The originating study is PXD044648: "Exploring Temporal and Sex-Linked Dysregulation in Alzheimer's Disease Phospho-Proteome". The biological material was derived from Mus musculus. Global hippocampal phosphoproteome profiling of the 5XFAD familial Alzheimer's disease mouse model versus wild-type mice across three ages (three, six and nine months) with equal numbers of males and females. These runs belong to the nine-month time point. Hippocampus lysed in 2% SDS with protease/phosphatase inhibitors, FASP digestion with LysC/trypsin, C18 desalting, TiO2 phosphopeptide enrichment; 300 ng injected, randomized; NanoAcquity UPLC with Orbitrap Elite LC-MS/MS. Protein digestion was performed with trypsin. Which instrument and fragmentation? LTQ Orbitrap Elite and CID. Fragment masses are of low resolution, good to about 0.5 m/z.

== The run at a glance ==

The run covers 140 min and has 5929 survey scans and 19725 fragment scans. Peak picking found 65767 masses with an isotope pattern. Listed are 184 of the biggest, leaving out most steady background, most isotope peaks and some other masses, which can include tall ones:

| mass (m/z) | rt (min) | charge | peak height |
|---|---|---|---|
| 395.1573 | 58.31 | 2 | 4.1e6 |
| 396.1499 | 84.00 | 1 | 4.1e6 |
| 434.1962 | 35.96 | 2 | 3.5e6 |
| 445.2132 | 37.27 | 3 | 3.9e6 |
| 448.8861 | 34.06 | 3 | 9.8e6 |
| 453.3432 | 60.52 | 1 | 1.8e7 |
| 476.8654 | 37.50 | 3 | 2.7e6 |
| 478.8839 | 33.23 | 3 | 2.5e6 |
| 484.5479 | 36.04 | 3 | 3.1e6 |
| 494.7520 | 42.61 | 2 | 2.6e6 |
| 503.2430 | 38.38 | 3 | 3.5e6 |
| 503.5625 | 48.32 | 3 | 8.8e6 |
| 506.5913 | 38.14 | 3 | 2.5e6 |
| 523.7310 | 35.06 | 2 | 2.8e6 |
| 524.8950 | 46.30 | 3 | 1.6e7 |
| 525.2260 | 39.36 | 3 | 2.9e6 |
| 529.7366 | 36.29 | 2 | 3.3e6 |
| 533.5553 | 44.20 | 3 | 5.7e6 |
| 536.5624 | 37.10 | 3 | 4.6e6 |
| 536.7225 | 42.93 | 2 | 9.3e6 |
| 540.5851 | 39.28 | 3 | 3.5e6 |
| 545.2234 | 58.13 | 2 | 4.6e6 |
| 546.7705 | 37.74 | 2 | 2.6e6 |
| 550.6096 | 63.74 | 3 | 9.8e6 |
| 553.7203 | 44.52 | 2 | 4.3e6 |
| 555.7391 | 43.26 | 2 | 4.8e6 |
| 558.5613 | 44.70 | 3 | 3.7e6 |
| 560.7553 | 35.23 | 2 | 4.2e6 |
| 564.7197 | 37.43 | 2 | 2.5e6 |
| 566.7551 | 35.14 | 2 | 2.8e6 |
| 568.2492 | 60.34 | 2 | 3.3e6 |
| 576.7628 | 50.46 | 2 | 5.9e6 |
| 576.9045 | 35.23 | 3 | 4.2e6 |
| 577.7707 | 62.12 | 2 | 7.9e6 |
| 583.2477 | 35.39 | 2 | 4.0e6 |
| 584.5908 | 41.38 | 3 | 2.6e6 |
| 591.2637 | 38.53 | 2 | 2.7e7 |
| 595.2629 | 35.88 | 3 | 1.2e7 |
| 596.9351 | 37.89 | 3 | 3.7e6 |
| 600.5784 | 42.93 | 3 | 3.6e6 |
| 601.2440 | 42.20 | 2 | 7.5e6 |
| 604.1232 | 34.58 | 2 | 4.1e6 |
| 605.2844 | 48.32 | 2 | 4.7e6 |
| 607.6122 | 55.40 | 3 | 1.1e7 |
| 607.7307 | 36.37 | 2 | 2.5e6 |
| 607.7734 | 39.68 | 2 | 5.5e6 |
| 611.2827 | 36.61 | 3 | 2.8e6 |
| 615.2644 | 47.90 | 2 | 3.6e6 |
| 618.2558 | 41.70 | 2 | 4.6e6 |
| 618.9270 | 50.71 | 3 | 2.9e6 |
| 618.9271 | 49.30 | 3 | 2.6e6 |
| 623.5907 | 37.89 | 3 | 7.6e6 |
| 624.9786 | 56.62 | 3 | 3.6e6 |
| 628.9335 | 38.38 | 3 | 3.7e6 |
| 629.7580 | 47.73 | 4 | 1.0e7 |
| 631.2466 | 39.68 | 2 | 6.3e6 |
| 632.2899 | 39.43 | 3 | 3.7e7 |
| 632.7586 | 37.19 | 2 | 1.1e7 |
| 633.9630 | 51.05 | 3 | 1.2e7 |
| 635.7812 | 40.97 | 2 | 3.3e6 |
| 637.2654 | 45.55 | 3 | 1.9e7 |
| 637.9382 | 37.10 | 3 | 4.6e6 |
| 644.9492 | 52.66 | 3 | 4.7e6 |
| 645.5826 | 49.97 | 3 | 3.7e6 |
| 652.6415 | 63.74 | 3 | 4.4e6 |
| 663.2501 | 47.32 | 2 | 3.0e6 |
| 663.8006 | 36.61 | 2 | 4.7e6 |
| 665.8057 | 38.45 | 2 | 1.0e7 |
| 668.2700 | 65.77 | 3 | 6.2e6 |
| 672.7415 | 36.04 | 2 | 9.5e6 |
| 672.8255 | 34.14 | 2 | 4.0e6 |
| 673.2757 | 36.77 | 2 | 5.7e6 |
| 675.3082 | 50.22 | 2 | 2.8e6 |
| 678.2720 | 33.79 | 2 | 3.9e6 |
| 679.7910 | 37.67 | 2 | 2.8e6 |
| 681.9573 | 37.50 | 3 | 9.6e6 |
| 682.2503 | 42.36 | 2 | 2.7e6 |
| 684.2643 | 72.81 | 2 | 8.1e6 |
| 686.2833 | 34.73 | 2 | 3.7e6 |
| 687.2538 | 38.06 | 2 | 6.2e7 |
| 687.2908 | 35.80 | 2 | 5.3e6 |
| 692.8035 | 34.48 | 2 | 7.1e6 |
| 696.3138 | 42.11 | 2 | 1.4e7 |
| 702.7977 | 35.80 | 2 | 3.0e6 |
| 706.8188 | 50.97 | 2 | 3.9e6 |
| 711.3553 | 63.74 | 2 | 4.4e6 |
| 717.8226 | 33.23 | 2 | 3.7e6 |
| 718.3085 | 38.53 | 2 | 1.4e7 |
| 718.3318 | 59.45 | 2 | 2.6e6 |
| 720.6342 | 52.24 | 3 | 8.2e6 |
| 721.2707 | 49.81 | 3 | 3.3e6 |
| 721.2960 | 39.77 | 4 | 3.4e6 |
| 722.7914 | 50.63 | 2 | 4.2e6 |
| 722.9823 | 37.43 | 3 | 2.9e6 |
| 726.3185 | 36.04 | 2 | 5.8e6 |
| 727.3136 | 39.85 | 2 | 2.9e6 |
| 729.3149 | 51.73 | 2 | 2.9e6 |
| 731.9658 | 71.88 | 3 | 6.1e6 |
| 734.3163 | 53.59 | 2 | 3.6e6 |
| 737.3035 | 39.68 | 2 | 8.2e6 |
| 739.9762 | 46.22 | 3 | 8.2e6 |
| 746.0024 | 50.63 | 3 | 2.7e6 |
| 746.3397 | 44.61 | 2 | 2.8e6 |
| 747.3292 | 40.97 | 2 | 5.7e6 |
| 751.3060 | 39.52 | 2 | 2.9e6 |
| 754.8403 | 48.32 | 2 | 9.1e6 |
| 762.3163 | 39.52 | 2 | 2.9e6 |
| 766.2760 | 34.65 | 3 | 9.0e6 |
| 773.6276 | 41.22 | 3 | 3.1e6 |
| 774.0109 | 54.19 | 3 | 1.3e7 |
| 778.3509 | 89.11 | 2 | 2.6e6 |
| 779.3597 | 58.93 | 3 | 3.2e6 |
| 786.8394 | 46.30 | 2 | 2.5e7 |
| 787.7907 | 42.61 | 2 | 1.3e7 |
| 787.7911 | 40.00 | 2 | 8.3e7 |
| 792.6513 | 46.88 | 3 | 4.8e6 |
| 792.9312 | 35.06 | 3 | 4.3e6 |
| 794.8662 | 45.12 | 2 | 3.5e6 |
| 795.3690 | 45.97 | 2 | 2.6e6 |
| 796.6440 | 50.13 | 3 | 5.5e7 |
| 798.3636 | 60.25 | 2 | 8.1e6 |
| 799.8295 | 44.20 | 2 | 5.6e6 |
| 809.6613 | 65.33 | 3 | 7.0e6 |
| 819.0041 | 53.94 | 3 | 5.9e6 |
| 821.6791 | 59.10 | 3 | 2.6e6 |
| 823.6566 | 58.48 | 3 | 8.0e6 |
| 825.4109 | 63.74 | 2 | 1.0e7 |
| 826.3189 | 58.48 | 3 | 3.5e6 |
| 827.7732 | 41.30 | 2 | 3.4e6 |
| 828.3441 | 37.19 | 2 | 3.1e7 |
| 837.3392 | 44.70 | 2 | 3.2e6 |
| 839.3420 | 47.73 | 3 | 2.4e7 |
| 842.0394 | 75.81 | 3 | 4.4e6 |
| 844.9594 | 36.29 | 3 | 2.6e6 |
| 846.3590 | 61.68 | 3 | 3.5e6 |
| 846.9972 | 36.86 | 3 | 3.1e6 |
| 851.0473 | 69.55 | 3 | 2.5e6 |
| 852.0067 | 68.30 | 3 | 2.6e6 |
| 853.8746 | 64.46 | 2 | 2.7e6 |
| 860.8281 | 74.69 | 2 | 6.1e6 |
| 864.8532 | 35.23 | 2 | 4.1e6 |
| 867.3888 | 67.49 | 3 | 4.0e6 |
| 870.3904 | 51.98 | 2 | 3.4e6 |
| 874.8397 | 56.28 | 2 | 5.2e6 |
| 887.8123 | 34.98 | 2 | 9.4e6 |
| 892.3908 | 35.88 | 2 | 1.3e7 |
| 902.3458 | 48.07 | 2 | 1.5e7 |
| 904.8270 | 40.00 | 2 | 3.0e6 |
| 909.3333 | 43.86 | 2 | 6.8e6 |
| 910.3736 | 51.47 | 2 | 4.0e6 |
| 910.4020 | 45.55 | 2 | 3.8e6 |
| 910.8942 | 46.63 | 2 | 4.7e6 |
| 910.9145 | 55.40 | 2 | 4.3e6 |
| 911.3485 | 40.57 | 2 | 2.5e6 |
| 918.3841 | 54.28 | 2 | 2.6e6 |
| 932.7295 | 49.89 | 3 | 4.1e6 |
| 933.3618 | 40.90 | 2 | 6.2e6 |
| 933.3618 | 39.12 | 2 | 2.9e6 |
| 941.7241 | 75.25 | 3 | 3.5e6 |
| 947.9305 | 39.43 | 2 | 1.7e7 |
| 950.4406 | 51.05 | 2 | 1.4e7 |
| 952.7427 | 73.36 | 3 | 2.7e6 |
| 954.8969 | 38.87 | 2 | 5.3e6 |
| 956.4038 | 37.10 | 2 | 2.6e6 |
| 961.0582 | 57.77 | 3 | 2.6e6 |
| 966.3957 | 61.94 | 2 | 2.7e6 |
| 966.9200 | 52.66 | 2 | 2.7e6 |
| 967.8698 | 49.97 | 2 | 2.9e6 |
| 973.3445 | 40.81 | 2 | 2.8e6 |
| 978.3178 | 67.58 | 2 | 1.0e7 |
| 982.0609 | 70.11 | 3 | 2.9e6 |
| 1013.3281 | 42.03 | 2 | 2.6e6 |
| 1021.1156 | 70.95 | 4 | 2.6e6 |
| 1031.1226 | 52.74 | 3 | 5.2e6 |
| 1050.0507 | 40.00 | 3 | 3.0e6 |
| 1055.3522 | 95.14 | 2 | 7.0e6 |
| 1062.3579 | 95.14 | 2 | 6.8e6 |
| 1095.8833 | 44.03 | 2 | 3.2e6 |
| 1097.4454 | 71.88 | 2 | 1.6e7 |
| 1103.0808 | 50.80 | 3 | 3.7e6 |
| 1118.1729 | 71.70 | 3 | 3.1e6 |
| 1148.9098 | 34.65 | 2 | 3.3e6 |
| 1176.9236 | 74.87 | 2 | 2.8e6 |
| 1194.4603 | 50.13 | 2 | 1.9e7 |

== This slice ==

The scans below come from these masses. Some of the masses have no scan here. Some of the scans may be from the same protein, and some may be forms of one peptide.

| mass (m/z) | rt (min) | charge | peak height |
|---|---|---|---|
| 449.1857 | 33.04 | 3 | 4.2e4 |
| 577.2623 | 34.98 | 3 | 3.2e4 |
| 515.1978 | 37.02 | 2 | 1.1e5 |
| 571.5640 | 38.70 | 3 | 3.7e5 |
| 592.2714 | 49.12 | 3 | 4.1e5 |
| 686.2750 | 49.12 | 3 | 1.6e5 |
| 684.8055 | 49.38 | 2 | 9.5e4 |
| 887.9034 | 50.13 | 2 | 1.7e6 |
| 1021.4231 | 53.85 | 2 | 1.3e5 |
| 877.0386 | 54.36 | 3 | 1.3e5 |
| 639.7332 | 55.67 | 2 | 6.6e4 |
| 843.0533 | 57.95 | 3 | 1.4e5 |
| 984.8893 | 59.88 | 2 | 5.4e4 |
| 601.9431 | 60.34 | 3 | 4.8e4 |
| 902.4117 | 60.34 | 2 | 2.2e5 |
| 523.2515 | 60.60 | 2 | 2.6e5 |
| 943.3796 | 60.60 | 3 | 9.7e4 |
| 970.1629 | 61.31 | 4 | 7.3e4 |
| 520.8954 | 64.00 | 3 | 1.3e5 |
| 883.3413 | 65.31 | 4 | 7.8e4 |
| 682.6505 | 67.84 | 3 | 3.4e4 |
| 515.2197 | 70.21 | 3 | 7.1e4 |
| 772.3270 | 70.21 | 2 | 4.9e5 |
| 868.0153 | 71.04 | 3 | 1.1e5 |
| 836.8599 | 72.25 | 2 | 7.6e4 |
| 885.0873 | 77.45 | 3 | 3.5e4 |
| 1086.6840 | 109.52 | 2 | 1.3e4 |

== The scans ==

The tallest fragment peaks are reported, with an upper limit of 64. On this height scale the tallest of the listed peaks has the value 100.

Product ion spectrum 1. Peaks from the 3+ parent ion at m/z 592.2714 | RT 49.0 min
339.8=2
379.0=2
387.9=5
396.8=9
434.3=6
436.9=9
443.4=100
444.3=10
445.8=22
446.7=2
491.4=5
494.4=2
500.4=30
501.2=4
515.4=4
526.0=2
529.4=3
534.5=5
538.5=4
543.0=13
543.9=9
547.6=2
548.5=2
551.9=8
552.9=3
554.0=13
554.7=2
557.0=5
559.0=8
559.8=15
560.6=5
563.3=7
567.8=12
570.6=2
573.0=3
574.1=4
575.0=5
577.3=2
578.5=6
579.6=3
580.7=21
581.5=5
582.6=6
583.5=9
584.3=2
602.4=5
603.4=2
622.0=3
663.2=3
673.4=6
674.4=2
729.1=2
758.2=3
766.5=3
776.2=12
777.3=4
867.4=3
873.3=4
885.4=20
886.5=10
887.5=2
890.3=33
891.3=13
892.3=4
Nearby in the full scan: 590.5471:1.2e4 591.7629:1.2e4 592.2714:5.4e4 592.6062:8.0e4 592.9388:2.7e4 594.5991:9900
Proposed peptide: SHSS[Phospho]PSLNPDASPVTAK
Assignment confidence: tentative
Close rivals: S[Phospho]HSSPSLNPDASPVTAK [doubtful]; SHS[Phospho]SPSLNPDASPVTAK [doubtful]
Same sequence; the site is what is uncertain.
Protein: PH and SEC7 domain-containing protein 3 (Psd3, Q2PFD7)
Fragment ions for the leading candidate: 515.4 [y5], 602.4 [y6], 673.4 [y7], 885.4 [y9], 443.4 [y9 2+], 500.4 [y10 2+], 663.2 [b6], 776.2 [b7], 890.3 [b8], 445.8 [b8 2+], 551.9 [b10 2+], 396.8 [b8-H3PO4 2+], 436.9 [b8-H2O 2+], 538.5 [b11-H3PO4 2+], 559.8 [p-H3PO4 3+], 603.4 [y6 isotope], 674.4 [y7 isotope], 777.3 [b7 isotope], 886.5 [y9 isotope], 891.3 [b8 isotope]

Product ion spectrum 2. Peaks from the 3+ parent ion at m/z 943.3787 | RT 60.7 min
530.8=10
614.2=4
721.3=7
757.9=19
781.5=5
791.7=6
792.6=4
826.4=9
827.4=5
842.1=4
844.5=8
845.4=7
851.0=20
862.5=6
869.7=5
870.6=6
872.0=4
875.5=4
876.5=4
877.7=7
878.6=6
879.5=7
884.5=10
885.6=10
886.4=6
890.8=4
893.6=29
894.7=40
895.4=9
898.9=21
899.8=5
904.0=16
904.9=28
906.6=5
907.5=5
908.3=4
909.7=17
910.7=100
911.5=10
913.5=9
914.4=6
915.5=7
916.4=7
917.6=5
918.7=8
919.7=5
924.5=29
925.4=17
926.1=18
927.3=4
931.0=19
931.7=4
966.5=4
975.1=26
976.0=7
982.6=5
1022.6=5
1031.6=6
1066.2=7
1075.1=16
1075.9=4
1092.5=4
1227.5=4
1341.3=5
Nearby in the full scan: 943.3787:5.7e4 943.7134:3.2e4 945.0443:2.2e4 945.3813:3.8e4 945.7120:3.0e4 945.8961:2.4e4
Proposed peptide: QS[Phospho]PQSASLTFGEGTES[Phospho]PGGQSC[Carbamidomethyl]QQAK isolated at M+1
Assignment confidence: leaning
Close rivals: QSPQS[Phospho]ASLTFGEGTES[Phospho]PGGQSC[Carbamidomethyl]QQAK isolated at M+1 [doubtful]
Same sequence; the site is what is uncertain.
Protein: FERM, ARHGEF and pleckstrin domain-containing protein 1 (Farp1, F8VPU2), if the peptide is right
Fragment ions for the leading candidate: 721.3 [y6], 906.6 [y8], 530.8 [y10 2+], 1227.5 [y11], 757.9 [y14 2+], 851.0 [y16 2+], 924.5 [y17 2+], 975.1 [y18 2+], 1031.6 [y19 2+], 1075.1 [y20 2+], 879.5 [b8], 884.5 [b16 2+], 926.1 [y18-H3PO4 2+], 982.6 [y19-H3PO4 2+], 781.5 [b8-H3PO4], 910.7 [p-H3PO4 3+]

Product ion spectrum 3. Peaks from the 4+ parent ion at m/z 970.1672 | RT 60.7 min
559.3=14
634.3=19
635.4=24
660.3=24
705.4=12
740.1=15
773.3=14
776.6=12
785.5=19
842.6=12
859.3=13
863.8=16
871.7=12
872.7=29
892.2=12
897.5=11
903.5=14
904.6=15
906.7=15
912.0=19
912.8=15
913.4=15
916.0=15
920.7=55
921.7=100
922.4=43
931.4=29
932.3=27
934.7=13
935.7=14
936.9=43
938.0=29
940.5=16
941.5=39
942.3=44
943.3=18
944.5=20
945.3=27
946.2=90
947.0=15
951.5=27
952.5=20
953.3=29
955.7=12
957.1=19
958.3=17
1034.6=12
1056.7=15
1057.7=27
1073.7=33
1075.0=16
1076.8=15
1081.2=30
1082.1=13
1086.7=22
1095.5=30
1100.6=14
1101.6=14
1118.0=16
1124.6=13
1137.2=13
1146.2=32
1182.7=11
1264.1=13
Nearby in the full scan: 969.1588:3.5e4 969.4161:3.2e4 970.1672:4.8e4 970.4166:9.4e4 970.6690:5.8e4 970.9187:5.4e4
Proposed peptide: SATPATDGSATPATDGSVT[Phospho]PATDGSITPATDGSVT[Phospho]PATDR
Assignment confidence: doubtful
Close rivals: SATPATDGSATPATDGSVTPATDGSIT[Phospho]PATDGSVT[Phospho]PATDR [doubtful]; SATPATDGSATPATDGSVT[Phospho]PATDGSIT[Phospho]PATDGSVTPATDR [doubtful]
Same sequence; the site is what is uncertain.
Protein: CaM kinase-like vesicle-associated protein (Camkv, Q3UHL1), if the peptide is right
Fragment ions for the leading candidate: 559.3 [y5], 740.1 [y6], 1146.2 [y22 2+], 859.3 [b10], 1101.6 [y11-H3PO4], 1056.7 [b24-H3PO4 2+]

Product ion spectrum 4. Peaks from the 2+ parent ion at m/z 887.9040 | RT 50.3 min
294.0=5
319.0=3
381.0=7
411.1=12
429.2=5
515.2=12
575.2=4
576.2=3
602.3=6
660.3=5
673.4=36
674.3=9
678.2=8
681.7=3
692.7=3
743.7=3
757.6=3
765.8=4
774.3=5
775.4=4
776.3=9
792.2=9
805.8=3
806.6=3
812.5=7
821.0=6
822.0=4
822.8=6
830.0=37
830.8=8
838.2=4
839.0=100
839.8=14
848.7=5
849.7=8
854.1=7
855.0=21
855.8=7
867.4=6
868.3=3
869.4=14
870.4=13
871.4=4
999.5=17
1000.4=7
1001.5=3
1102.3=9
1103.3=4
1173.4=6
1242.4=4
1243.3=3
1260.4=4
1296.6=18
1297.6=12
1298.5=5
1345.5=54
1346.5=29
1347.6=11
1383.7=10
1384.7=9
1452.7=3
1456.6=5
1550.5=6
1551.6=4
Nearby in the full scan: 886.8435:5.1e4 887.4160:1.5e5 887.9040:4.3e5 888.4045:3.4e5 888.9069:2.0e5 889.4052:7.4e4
Proposed peptide: S[Phospho]HSSPSLNPDASPVTAK
Assignment confidence: tentative
Close rivals: SHS[Phospho]SPSLNPDASPVTAK [doubtful]; SHSS[Phospho]PSLNPDASPVTAK [doubtful]
Same sequence; the site is what is uncertain.
Protein: PH and SEC7 domain-containing protein 3 (Psd3, Q2PFD7)
Fragment ions for the leading candidate: 319.0 [y3], 515.2 [y5], 602.3 [y6], 673.4 [y7], 999.5 [y10], 1296.6 [y13], 1383.7 [y14], 776.3 [b7], 1102.3 [b10], 1173.4 [b11], 1260.4 [b12], 1456.6 [b14], 867.4 [y9-H2O], 1452.7 [y15-H2O], 294.0 [b3-H3PO4], 381.0 [b4-H3PO4], 678.2 [b7-H3PO4], 792.2 [b8-H3PO4], 1242.4 [b12-H2O], 765.8 [b16-H3PO4 2+], 839.0 [p-H3PO4 2+], 674.3 [y7 isotope], 868.3 [y9-H2O isotope], 1000.4 [y10 isotope], 1103.3 [b10 isotope], 1297.6 [y13 isotope], 1384.7 [y14 isotope]

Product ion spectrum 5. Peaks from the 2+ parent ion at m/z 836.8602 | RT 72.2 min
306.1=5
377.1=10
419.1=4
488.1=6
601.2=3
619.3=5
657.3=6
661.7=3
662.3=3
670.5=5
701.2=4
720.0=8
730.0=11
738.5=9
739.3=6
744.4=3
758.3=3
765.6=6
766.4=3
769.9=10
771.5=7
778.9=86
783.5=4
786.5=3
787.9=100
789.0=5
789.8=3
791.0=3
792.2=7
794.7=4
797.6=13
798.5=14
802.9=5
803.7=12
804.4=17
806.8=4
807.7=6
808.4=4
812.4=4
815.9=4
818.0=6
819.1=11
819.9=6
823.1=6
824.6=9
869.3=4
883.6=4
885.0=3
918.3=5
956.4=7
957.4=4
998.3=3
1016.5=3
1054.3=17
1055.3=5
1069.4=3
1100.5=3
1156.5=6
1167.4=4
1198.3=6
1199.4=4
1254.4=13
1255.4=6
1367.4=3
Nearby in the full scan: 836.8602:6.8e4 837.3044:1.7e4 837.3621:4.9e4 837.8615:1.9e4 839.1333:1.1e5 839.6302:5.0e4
Proposed peptide: YAALSLS[Phospho]ETS[Phospho]LTEK
Assignment confidence: leaning
Close rivals: YAALSLS[Phospho]ETSLT[Phospho]EK [doubtful]
Same sequence; the site is what is uncertain.
Protein: Apical junction component 1 homolog (Ajm1, A2AJA9)
Fragment ions for the leading candidate: 377.1 [y3], 657.3 [y5], 758.3 [y6], 1054.3 [y8], 1167.4 [y9], 1254.4 [y10], 1367.4 [y11], 720.0 [y12 2+], 306.1 [b3], 419.1 [b4], 619.3 [b6], 786.5 [b7], 1016.5 [b9], 869.3 [y7-H2O], 956.4 [y8-H3PO4], 1069.4 [y9-H3PO4], 1156.5 [y10-H3PO4], 488.1 [b5-H2O], 601.2 [b6-H2O], 918.3 [b9-H3PO4], 998.3 [b9-H2O], 1198.3 [b11-H3PO4], 787.9 [p-H3PO4 2+], 957.4 [y8-H3PO4 isotope], 1055.3 [y8 isotope], 1199.4 [b11-H3PO4 isotope], 1255.4 [y10 isotope]

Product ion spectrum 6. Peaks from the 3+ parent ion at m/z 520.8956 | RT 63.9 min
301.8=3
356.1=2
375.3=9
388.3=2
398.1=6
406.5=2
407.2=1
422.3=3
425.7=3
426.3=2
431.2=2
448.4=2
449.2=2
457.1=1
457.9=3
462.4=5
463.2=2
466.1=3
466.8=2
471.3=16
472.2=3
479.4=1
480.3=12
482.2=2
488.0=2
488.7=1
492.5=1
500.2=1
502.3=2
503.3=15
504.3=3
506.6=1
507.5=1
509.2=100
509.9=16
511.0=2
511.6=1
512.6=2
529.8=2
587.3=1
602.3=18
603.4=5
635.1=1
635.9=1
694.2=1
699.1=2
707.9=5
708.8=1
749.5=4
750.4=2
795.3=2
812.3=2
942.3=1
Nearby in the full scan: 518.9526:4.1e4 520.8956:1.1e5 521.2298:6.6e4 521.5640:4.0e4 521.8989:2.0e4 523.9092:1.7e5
Proposed peptide: QHS[Phospho]YDTFVDLQK
Assignment confidence: tentative
Close rivals: QHSY[Phospho]DTFVDLQK [tentative]
Same sequence; the site is what is uncertain.
Protein: Glutamate receptor ionotropic, NMDA 2B (Grin2b, Q01097)
Fragment ions for the leading candidate: 503.3 [y4], 602.3 [y5], 301.8 [y5 2+], 749.5 [y6], 375.3 [y6 2+], 425.7 [y7 2+], 356.1 [b5 2+], 480.3 [b7 2+], 529.8 [b8 2+], 795.3 [b6-NH3], 471.3 [b7-H2O 2+], 504.3 [y4 isotope], 603.4 [y5 isotope], 750.4 [y6 isotope]

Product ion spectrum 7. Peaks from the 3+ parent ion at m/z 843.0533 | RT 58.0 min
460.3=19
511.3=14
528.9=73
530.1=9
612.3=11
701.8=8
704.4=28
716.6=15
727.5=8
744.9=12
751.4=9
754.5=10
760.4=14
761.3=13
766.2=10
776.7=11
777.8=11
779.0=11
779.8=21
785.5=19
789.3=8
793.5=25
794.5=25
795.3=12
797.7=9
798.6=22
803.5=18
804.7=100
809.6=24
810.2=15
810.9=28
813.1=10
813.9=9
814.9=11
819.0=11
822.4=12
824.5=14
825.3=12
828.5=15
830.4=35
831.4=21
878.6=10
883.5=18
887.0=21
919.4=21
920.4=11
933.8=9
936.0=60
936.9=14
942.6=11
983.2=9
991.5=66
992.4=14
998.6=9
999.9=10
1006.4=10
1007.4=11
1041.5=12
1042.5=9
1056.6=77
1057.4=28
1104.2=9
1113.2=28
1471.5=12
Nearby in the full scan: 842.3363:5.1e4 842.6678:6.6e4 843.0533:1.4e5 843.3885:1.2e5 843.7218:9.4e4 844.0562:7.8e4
Proposed peptide: SGSALLQSQS[Phospho]STEDPKDEPTELK
Assignment confidence: doubtful
Close rivals: SGSALLQSQSS[Phospho]TEDPKDEPTELK [doubtful]; SGSALLQS[Phospho]QSSTEDPKDEPTELK [doubtful]; SGSALLQSQSST[Phospho]EDPKDEPTELK [doubtful]
Same sequence; the site is what is uncertain.
Protein: E3 ubiquitin-protein ligase BRE1A (Rnf20, Q5DTM8)
Fragment ions for the leading candidate: 716.6 [y6], 1056.6 [y9], 528.9 [y9 2+], 701.8 [y12 2+], 744.9 [y13 2+], 828.5 [y14 2+], 936.0 [y16 2+], 999.9 [y17 2+], 1113.2 [y19 2+], 1471.5 [b14], 887.0 [y16-H3PO4 2+], 511.3 [b6-H2O]

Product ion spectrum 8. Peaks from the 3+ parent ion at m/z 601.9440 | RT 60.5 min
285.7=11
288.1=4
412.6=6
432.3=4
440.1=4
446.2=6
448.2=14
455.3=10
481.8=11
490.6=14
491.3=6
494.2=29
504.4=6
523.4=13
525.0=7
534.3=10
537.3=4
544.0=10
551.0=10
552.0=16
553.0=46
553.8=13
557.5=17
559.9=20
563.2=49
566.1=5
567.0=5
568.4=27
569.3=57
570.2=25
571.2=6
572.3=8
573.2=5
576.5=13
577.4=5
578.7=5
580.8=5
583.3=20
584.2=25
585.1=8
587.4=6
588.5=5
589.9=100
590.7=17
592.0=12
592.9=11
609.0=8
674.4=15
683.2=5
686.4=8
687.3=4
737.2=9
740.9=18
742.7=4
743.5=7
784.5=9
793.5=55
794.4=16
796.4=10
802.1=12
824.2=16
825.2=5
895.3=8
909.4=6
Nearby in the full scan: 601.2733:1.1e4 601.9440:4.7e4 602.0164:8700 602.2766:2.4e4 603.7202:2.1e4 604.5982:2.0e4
Proposed peptide: SNGPTPELLASS[Phospho]PPDNK
Assignment confidence: fairly confident
Protein: FERM, ARHGEF and pleckstrin domain-containing protein 1 (Farp1, F8VPU2)
Fragment ions: 285.7 [y5 2+], 737.2 [y6], 824.2 [y7], 412.6 [y7 2+], 895.3 [y8], 448.2 [y8 2+], 674.4 [y12 2+], 802.1 [y15 2+], 683.2 [b7], 796.4 [b8], 909.4 [b9], 490.6 [b10 2+], 534.3 [b11 2+], 440.1 [b5-NH3], 481.8 [b10-H2O 2+], 455.3 [b9 2+ or y4-H2O], 569.3 [p-H3PO4 3+], 825.2 [y7 isotope]

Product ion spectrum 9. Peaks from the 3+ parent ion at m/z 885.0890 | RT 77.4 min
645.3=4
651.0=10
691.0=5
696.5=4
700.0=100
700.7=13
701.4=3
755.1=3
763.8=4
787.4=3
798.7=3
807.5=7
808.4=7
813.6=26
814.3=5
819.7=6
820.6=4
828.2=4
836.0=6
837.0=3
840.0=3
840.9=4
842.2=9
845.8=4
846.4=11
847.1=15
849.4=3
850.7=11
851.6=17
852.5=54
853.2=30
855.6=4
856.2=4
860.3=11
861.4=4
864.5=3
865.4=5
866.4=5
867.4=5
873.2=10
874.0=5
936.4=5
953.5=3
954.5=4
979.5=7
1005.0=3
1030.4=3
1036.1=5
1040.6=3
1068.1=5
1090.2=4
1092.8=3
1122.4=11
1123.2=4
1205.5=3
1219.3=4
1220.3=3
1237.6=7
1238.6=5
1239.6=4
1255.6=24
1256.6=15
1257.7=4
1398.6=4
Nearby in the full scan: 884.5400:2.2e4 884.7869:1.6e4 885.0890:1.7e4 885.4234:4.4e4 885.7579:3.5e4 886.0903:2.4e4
Proposed peptide: ILLENLGEASSQPS[Phospho]PTQYAQEAAR
Assignment confidence: fairly confident
Close rivals: ILLENLGEASSQPSPT[Phospho]QYAQEAAR [doubtful]
Same sequence; the site is what is uncertain.
Protein: Intermembrane lipid transfer protein VPS13C (Vps13c, Q8BX70)
Fragment ions for the leading candidate: 645.3 [y6], 808.4 [y7], 1398.6 [y12], 700.0 [y12 2+], 807.5 [y14 2+], 979.5 [y18 2+], 1036.1 [y19 2+], 696.5 [b6], 953.5 [b9], 1255.6 [b12], 651.0 [y12-H3PO4 2+], 864.5 [b8-H2O], 850.7 [b16-H2O 2+ or y15 2+], 852.5 [p-H3PO4 3+], 1256.6 [b12 isotope]

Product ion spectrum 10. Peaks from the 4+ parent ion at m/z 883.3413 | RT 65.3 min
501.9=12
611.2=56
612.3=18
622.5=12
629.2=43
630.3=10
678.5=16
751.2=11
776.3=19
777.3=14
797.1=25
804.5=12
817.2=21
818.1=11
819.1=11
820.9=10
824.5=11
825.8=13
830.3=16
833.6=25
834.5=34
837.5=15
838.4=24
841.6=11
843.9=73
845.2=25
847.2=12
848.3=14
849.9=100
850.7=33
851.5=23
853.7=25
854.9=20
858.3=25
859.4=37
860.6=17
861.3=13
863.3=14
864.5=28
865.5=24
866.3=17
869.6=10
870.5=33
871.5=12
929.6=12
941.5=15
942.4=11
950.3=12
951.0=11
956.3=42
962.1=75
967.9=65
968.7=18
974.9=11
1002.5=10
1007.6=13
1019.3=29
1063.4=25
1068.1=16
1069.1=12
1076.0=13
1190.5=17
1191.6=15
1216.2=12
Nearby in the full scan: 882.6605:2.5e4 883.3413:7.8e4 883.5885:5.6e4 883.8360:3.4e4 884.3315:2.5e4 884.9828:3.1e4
Proposed peptide: GASAATGIPLES[Phospho]DEDSNDNDNDLENENC[Carbamidomethyl]MHTN isolated at M+1
Assignment confidence: leaning
Close rivals: GASAATGIPLESDEDS[Phospho]NDNDNDLENENC[Carbamidomethyl]MHTN isolated at M+1 [doubtful]
Same sequence; the site is what is uncertain.
Protein: Ubiquitin carboxyl-terminal hydrolase 15 (Usp15, Q8R5H1)
Fragment ions for the leading candidate: 776.3 [y6], 1019.3 [y8], 974.9 [y16 2+], 1076.0 [y18 2+], 629.2 [b8], 848.3 [b17 2+], 611.2 [b8-H2O], 612.3 [b8-H2O isotope], 630.3 [b8 isotope]

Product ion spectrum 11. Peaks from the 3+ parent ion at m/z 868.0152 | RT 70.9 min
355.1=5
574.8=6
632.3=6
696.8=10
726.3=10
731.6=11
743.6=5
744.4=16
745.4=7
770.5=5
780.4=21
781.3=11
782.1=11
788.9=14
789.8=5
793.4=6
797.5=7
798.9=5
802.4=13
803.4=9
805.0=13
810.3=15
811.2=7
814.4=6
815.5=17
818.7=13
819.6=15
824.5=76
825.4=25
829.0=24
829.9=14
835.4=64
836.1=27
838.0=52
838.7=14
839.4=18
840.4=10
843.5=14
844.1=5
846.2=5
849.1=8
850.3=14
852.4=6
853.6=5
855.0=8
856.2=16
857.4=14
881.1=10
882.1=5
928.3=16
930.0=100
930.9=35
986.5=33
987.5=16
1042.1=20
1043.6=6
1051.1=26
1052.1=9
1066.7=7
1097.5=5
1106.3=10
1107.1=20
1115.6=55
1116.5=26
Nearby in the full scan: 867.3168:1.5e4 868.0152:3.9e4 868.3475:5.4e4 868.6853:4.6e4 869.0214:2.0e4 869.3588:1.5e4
Proposed peptide: GDSIEEILADS[Phospho]EDEDEEEERGR
Assignment confidence: fairly confident
Protein: RRP12-like protein (Rrp12, Q6P5B0)
Fragment ions: 574.8 [y9 2+], 632.3 [y10 2+], 696.8 [y11 2+], 780.4 [y12 2+], 838.0 [y13 2+], 986.5 [y16 2+], 1051.1 [y17 2+], 1115.6 [y18 2+], 849.1 [y21 3+], 744.4 [b7], 928.3 [b9], 850.3 [b15 2+], 788.9 [y13-H3PO4 2+], 824.5 [y14-H3PO4 2+], 881.1 [y15-H3PO4 2+], 1066.7 [y18-H3PO4 2+], 355.1 [b4-H2O], 726.3 [b7-H2O], 839.4 [b8-H2O], 930.0 [y15 2+ or b17-H3PO4 2+], 835.4 [p-H3PO4 3+], 745.4 [b7 isotope], 840.4 [b8-H2O isotope]

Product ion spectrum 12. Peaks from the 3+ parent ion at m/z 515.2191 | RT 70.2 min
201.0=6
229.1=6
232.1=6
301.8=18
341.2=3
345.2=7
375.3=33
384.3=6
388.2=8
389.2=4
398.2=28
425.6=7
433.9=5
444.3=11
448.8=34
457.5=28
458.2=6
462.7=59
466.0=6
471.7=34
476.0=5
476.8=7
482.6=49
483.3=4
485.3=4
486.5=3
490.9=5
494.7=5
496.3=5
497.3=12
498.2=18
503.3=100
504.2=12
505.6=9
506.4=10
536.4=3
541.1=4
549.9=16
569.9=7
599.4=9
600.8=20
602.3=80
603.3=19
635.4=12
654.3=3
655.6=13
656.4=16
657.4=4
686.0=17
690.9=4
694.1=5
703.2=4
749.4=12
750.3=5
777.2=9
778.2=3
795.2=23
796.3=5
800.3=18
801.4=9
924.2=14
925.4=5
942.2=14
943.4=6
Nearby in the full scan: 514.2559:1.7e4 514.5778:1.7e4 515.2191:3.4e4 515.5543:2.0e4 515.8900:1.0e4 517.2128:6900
Proposed peptide: [Gln->pyro-Glu]-QHSY[Phospho]DTFVDLQK
Assignment confidence: fairly confident
Close rivals: [Gln->pyro-Glu]-QHS[Phospho]YDTFVDLQK [doubtful]
Same sequence; the site is what is uncertain.
Protein: Glutamate receptor ionotropic, NMDA 2B (Grin2b, Q01097)
Fragment ions for the leading candidate: 388.2 [y3], 503.3 [y4], 602.3 [y5], 301.8 [y5 2+], 749.4 [y6], 375.3 [y6 2+], 425.6 [y7 2+], 483.3 [y8 2+], 694.1 [b5], 795.2 [b6], 398.2 [b6 2+], 942.2 [b7], 471.7 [b7 2+], 635.4 [b10 2+], 232.1 [b2-NH3], 777.2 [b6-H2O], 924.2 [b7-H2O], 462.7 [b7-H2O 2+], 504.2 [y4 isotope], 603.3 [y5 isotope], 750.3 [y6 isotope], 778.2 [b6-H2O isotope], 796.3 [b6 isotope], 925.4 [b7-H2O isotope], 943.4 [b7 isotope]

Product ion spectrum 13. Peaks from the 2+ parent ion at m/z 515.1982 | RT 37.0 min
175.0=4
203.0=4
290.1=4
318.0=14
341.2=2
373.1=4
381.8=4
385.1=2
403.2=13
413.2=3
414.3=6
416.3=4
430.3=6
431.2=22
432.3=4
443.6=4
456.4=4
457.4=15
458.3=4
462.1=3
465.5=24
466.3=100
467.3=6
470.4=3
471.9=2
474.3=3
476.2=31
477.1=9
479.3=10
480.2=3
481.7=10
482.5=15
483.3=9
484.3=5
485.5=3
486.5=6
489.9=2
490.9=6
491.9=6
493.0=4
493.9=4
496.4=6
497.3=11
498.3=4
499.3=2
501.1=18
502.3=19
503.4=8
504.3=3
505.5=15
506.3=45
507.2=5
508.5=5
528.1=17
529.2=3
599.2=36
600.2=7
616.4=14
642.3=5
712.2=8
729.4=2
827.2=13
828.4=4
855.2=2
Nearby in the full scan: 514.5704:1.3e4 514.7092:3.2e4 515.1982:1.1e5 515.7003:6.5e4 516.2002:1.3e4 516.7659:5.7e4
Proposed peptide: SDDIAS[Phospho]ADR
Assignment confidence: confident
Protein: CaM kinase-like vesicle-associated protein (Camkv, Q3UHL1)
Fragment ions: 528.1 [y4], 599.2 [y5], 827.2 [y7], 203.0 [b2], 318.0 [b3], 431.2 [b4], 502.3 [b5], 855.2 [b8], 430.3 [y4-H3PO4], 501.1 [y5-H3PO4], 729.4 [y7-H3PO4], 413.2 [b4-H2O], 642.3 [b7-H3PO4], 466.3 [p-H3PO4 2+], 506.3 [p-H2O 2+], 432.3 [b4 isotope], 503.4 [b5 isotope], 529.2 [y4 isotope], 600.2 [y5 isotope], 828.4 [y7 isotope]

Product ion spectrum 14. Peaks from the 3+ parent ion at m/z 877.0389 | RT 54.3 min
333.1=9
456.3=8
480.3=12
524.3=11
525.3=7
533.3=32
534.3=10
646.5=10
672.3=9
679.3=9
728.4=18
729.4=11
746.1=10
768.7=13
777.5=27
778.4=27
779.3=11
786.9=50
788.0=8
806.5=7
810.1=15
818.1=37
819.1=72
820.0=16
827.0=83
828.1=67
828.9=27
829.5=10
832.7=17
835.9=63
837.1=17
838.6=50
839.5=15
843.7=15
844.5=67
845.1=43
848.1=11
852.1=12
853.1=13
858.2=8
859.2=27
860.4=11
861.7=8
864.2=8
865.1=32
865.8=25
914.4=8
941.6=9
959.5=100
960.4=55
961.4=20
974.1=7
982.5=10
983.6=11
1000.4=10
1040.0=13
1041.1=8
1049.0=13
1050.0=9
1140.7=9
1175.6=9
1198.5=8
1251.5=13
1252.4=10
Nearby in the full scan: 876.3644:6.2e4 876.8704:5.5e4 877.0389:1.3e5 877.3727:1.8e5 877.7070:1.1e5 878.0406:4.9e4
Proposed peptide: RDGVEDGDSQGDGS[Phospho]SQPDTISIASR
Assignment confidence: tentative
Close rivals: RDGVEDGDS[Phospho]QGDGSSQPDTISIASR [tentative]; RDGVEDGDSQGDGSS[Phospho]QPDTISIASR [doubtful]
Same sequence; the site is what is uncertain.
Protein: Kalirin (Kalrn, A2CG49)
Fragment ions for the leading candidate: 333.1 [y3], 533.3 [y5], 646.5 [y6], 959.5 [y9], 480.3 [y9 2+], 672.3 [b6], 728.4 [b14 2+], 835.9 [b16 2+], 1049.0 [b20 2+], 914.4 [b9-NH3], 679.3 [b14-H3PO4 2+], 786.9 [b16-H3PO4 2+], 827.0 [b16-H2O 2+], 983.6 [b19-H2O 2+], 1040.0 [b20-H2O 2+], 1175.6 [b23-H2O 2+], 844.5 [p-H3PO4 3+], 534.3 [y5 isotope], 960.4 [y9 isotope]

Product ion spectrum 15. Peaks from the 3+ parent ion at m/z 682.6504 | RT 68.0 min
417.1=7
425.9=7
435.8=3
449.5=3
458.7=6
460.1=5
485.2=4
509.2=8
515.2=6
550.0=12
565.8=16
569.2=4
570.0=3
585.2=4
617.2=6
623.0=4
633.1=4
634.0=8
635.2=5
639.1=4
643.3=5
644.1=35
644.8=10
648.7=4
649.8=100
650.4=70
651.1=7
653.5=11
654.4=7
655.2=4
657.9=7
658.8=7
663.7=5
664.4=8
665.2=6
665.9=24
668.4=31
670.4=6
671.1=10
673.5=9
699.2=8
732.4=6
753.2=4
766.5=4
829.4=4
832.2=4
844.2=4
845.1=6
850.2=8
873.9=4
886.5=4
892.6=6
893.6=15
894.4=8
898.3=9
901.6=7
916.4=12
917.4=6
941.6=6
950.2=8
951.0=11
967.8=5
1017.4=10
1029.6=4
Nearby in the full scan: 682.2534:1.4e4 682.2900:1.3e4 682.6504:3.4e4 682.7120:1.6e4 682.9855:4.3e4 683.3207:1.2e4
Proposed peptide: M[Oxidation]ERPSISVIS[Phospho]PTS[Phospho]PGALK
Assignment confidence: fairly confident
Close rivals: M[Oxidation]ERPSISVIS[Phospho]PT[Phospho]SPGALK [doubtful]
Same sequence; the site is what is uncertain.
Protein: Regulating synaptic membrane exocytosis protein 1 (Rims1, Q99NE5)
Fragment ions for the leading candidate: 485.2 [y5], 753.2 [y7], 1017.4 [y9], 565.8 [y10 2+], 617.2 [b5], 916.4 [b8], 1029.6 [b9], 893.6 [b16 2+], 898.3 [b8-H2O], 550.0 [b10-H3PO4 2+], 732.4 [b13-H3PO4 2+], 650.4 [p-H3PO4 3+], 917.4 [b8 isotope]

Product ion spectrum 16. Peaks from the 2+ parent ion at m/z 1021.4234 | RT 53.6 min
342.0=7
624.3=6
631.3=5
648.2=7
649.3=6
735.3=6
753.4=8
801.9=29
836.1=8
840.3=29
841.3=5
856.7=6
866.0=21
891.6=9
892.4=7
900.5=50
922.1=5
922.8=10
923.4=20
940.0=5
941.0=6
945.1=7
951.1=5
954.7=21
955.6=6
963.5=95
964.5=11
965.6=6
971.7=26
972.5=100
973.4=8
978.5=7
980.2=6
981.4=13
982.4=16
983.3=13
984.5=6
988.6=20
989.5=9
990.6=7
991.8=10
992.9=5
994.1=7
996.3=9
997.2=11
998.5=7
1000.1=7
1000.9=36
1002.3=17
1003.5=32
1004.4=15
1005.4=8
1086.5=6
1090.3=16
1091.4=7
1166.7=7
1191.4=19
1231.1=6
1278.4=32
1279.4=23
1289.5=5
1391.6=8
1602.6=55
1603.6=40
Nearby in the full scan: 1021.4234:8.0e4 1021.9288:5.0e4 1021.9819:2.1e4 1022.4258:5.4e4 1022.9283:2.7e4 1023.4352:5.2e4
Proposed peptide: GSS[Phospho]QPNLSTSYSEQEYGK
Assignment confidence: tentative
Close rivals: GS[Phospho]SQPNLSTSYSEQEYGK [tentative]
Same sequence; the site is what is uncertain.
Protein: MKIAA1065 protein (Epn2, Q69ZS5)
Fragment ions for the leading candidate: 624.3 [y5], 840.3 [y7], 1003.5 [y8], 1090.3 [y9], 1278.4 [y11], 1391.6 [y12], 1602.6 [y14], 801.9 [y14 2+], 866.0 [y15 2+], 1289.5 [b12], 735.3 [y6-H2O], 900.5 [y16-H3PO4 2+], 342.0 [b4-H3PO4], 1191.4 [y10 or b12-H3PO4], 972.5 [p-H3PO4 2+], 841.3 [y7 isotope], 1004.4 [y8 isotope], 1091.4 [y9 isotope], 1279.4 [y11 isotope], 1603.6 [y14 isotope]

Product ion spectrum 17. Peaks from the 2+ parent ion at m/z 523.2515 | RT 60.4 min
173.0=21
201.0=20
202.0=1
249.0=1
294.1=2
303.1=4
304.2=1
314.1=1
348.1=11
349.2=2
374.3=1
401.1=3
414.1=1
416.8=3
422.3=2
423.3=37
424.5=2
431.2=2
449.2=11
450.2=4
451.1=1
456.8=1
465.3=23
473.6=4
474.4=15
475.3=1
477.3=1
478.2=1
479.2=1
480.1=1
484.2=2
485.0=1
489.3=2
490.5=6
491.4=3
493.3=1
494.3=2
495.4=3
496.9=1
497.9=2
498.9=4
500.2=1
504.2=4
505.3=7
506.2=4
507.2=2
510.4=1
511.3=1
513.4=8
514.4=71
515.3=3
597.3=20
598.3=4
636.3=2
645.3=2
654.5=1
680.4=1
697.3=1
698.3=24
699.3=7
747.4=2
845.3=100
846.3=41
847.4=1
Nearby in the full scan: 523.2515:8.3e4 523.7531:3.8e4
Proposed peptide: SIFTPVSS[Phospho]K
Assignment confidence: leaning
Close rivals: SIFTPVS[Phospho]SK [doubtful]
Same sequence; the site is what is uncertain.
Protein: Adhesion G protein-coupled receptor B3 (Adgrb3, Q80ZF8)
Fragment ions for the leading candidate: 401.1 [y3], 597.3 [y5], 698.3 [y6], 845.3 [y7], 423.3 [y7 2+], 201.0 [b2], 348.1 [b3], 449.2 [b4], 303.1 [y3-H3PO4], 747.4 [y7-H3PO4], 431.2 [b4-H2O], 173.0 [a2], 474.4 [p-H3PO4 2+], 514.4 [p-H2O 2+], 450.2 [b4 isotope], 598.3 [y5 isotope], 699.3 [y6 isotope], 846.3 [y7 isotope]

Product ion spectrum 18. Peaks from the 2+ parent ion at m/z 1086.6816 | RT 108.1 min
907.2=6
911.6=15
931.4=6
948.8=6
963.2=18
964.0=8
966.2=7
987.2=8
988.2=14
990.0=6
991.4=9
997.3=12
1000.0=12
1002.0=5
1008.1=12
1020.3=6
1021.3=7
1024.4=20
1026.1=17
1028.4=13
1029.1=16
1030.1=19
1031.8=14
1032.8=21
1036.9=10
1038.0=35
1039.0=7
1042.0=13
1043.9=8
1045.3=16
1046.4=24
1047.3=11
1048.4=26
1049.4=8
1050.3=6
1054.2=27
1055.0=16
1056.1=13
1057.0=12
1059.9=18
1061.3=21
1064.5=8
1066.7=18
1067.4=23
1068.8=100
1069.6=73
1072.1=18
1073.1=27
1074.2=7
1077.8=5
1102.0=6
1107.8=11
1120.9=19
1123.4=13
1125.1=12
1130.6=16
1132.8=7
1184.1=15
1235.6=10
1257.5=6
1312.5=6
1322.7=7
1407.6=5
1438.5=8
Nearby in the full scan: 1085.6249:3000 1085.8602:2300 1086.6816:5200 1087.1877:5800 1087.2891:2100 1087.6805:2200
Proposed peptide: unassigned

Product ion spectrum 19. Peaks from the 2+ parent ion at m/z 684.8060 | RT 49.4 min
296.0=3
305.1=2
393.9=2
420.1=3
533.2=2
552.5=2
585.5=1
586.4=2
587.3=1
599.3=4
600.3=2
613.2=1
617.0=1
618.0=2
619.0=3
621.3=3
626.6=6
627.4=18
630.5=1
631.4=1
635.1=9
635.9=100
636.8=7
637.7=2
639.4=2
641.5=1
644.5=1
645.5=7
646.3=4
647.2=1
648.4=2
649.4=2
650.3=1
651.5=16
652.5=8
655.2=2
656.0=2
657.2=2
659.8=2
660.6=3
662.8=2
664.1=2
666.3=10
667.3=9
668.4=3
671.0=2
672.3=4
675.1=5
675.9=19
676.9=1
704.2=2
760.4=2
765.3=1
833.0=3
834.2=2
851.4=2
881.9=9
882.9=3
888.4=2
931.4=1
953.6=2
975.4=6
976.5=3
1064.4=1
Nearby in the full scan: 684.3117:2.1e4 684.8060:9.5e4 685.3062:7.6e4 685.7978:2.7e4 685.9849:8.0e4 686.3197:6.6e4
Proposed peptide: S[Phospho]PESQNLIDGTK
Assignment confidence: confident
Protein: Zinc finger protein 532 (Znf532, Q6NXK2)
Fragment ions: 420.1 [y4], 533.2 [y5], 760.4 [y7], 975.4 [y9], 296.0 [b3-H3PO4], 851.4 [b8-H3PO4], 635.9 [p-H3PO4 2+], 675.9 [p-H2O 2+], 976.5 [y9 isotope]

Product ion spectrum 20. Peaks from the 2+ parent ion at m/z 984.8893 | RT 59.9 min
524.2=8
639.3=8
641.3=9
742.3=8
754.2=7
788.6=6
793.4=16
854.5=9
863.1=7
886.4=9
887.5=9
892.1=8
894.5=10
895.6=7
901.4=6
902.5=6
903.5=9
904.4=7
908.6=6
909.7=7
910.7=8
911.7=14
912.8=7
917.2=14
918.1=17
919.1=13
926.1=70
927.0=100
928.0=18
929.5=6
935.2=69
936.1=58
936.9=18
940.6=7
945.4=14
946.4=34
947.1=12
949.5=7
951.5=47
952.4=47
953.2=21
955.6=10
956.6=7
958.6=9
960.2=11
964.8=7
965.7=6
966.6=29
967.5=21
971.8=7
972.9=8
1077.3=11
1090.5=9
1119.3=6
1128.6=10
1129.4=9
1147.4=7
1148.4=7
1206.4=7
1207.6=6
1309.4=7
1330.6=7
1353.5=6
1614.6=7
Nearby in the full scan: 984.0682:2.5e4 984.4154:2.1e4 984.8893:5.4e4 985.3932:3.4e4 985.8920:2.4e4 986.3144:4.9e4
Proposed peptide: LLQTC[Carbamidomethyl]FSS[Phospho]PTDDSM[Oxidation]DR
Assignment confidence: fairly confident
Close rivals: LLQTC[Carbamidomethyl]FS[Phospho]SPTDDSM[Oxidation]DR [doubtful]
Same sequence; the site is what is uncertain.
Protein: Hsp70-binding protein 1 (Hspbp1, Q99P31)
Fragment ions for the leading candidate: 524.2 [y4], 639.3 [y5], 754.2 [y6], 952.4 [y8], 1119.3 [y9], 1206.4 [y10], 1353.5 [y11], 1614.6 [y13], 1330.6 [b11], 953.2 [y8 isotope]

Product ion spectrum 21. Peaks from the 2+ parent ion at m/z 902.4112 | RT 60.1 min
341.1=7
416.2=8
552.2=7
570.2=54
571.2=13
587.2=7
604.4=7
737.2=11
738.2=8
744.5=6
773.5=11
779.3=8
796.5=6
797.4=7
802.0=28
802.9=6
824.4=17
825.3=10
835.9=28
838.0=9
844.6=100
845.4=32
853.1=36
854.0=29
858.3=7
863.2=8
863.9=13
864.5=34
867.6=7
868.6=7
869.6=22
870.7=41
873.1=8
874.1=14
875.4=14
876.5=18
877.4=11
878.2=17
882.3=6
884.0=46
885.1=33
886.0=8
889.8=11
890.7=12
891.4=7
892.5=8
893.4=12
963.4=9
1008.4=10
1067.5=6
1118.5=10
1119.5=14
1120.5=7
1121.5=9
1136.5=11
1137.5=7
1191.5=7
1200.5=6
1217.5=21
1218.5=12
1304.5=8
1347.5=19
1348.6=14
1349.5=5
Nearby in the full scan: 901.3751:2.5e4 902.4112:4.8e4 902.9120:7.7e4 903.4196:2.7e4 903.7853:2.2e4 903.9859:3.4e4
Same neutral mass as scan 8, at another charge and at about the same time. The peaks in common include scan 8's b8, y6, y7 and y15 2+.
Proposed peptide: SNGPTPELLASS[Phospho]PPDNK
Assignment confidence: fairly confident
Protein: FERM, ARHGEF and pleckstrin domain-containing protein 1 (Farp1, F8VPU2)
Fragment ions: 570.2 [y5], 737.2 [y6], 824.4 [y7], 1008.4 [y9], 1121.5 [y10], 1347.5 [y12], 773.5 [y14 2+], 802.0 [y15 2+], 796.5 [b8], 1067.5 [b11], 797.4 [y8-H3PO4], 878.2 [y8-NH3], 779.3 [b8-NH3], 891.4 [b9-H2O], 892.5 [b9-NH3], 963.4 [b10-NH3], 1136.5 [b12-H3PO4], 1217.5 [b12-NH3], 853.1 [p-H3PO4 2+], 893.4 [p-H2O 2+], 571.2 [y5 isotope], 825.3 [y7 isotope], 1137.5 [b12-H3PO4 isotope], 1218.5 [b12-NH3 isotope], 1348.6 [y12 isotope]

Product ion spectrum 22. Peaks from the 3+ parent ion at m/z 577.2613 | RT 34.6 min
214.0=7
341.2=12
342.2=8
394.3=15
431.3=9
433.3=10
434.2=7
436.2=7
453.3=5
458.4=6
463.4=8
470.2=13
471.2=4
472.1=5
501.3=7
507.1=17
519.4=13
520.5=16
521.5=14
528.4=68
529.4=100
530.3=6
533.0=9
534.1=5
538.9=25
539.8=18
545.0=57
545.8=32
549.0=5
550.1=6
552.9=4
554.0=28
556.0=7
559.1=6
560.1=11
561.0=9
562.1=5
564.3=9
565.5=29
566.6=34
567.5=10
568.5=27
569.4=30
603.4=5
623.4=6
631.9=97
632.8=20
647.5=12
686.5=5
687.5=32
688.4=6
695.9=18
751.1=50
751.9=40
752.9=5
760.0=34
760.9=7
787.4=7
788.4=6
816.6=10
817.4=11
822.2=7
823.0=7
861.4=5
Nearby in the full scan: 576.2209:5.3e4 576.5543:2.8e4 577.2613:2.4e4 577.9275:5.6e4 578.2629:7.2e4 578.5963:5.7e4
Proposed peptide: IIS[Phospho]S[Phospho]ILRITS[Phospho]SSGR
Assignment confidence: doubtful
Close rivals: IIS[Phospho]S[Phospho]ILRITSS[Phospho]SGR [doubtful]; IIS[Phospho]SILRIT[Phospho]SS[Phospho]SGR [doubtful]; IIS[Phospho]SILRIT[Phospho]S[Phospho]SSGR [doubtful]
Same sequence; the site is what is uncertain.
Protein: Olfactory receptor (Or7e174, Q8VFI8), if the peptide is right
Fragment ions for the leading candidate: 760.0 [y13-H3PO4 2+], 394.3 [y7 2+ or b3], 528.4 [y9 2+ or b8 2+], 545.0 [p-H3PO4 3+]

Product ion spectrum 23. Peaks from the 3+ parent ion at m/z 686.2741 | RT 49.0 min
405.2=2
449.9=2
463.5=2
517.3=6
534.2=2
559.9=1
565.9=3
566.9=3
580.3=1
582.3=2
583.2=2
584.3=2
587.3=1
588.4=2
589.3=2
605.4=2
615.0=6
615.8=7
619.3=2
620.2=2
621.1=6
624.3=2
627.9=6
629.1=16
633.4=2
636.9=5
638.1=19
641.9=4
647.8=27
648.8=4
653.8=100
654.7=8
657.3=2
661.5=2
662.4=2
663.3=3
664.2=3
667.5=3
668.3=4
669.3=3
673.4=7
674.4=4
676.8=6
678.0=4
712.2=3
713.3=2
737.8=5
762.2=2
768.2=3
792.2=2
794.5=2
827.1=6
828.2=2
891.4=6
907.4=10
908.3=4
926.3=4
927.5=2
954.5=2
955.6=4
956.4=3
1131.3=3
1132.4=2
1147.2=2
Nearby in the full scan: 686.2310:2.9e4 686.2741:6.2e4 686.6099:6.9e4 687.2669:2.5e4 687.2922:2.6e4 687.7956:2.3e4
Proposed peptide: DKPEIEDVGS[Phospho]DEEEEEK
Assignment confidence: confident
Protein: Heat shock protein HSP 90-alpha (Hsp90aa1, P07901)
Fragment ions: 405.2 [y3], 534.2 [y4], 663.3 [y5], 792.2 [y6], 1131.3 [y9], 615.8 [y10 2+], 673.4 [y11 2+], 737.8 [y12 2+], 794.5 [y13 2+], 647.8 [y16 3+], 712.2 [b6], 926.3 [b8], 891.4 [b15 2+], 584.3 [b11-H3PO4 2+], 907.4 [y7 or y15 2+], 653.8 [p-H3PO4 3+], 927.5 [b8 isotope]

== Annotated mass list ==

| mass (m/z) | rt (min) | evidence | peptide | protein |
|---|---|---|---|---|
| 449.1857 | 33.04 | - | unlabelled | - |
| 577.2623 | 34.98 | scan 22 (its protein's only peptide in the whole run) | IIS[Phospho]S[Phospho]ILRITS[Phospho]SSGR (only a guess) | Or7e174, if the peptide is right (rests on one peptide) |
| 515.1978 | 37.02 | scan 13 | SDDIAS[Phospho]ADR | Camkv |
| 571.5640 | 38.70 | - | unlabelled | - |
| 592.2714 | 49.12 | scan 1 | SHSS[Phospho]PSLNPDASPVTAK (site uncertain) | Psd3 |
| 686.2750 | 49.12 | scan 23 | DKPEIEDVGS[Phospho]DEEEEEK | Hsp90aa1 |
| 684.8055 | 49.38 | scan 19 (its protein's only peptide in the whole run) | S[Phospho]PESQNLIDGTK | Znf532 (rests on one peptide) |
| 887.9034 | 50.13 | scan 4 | S[Phospho]HSSPSLNPDASPVTAK (site uncertain) | Psd3 |
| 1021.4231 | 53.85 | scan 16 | GSS[Phospho]QPNLSTSYSEQEYGK (site uncertain) | Epn2 |
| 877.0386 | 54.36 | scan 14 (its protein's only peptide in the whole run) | RDGVEDGDSQGDGS[Phospho]SQPDTISIASR (site uncertain) | Kalrn (rests on one peptide) |
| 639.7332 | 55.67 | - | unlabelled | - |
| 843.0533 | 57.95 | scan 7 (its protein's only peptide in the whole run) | SGSALLQSQS[Phospho]STEDPKDEPTELK (site uncertain) | Rnf20 (rests on one peptide) |
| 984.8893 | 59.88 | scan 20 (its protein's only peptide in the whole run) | LLQTC[Carbamidomethyl]FSS[Phospho]PTDDSM[Oxidation]DR (site uncertain) | Hspbp1 (rests on one peptide) |
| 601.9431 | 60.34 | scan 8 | SNGPTPELLASS[Phospho]PPDNK | Farp1 |
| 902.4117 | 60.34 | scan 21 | SNGPTPELLASS[Phospho]PPDNK | Farp1 |
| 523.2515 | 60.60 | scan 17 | SIFTPVSS[Phospho]K (site uncertain) | Adgrb3 |
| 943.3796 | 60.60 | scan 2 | QS[Phospho]PQSASLTFGEGTES[Phospho]PGGQSC[Carbamidomethyl]QQAK isolated at M+1 (uncertain) | Farp1, if the peptide is right |
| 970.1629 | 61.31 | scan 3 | SATPATDGSATPATDGSVT[Phospho]PATDGSITPATDGSVT[Phospho]PATDR (only a guess) | Camkv, if the peptide is right |
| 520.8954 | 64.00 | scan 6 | QHS[Phospho]YDTFVDLQK (site uncertain) | Grin2b |
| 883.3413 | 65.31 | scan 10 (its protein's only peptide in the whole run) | GASAATGIPLES[Phospho]DEDSNDNDNDLENENC[Carbamidomethyl]MHTN isolated at M+1 (site uncertain) | Usp15 (rests on one peptide) |
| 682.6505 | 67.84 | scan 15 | M[Oxidation]ERPSISVIS[Phospho]PTS[Phospho]PGALK (site uncertain) | Rims1 |
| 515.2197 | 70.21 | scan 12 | [Gln->pyro-Glu]-QHSY[Phospho]DTFVDLQK (site uncertain) | Grin2b |
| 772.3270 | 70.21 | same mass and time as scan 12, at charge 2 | [Gln->pyro-Glu]-QHSY[Phospho]DTFVDLQK (site uncertain) | Grin2b |
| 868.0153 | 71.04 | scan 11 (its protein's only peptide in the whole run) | GDSIEEILADS[Phospho]EDEDEEEERGR | Rrp12 (rests on one peptide) |
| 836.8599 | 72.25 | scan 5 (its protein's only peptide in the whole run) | YAALSLS[Phospho]ETS[Phospho]LTEK (site uncertain) | Ajm1 (rests on one peptide) |
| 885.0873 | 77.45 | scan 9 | ILLENLGEASSQPS[Phospho]PTQYAQEAAR (site uncertain) | Vps13c |
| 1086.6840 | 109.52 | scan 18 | unlabelled | - |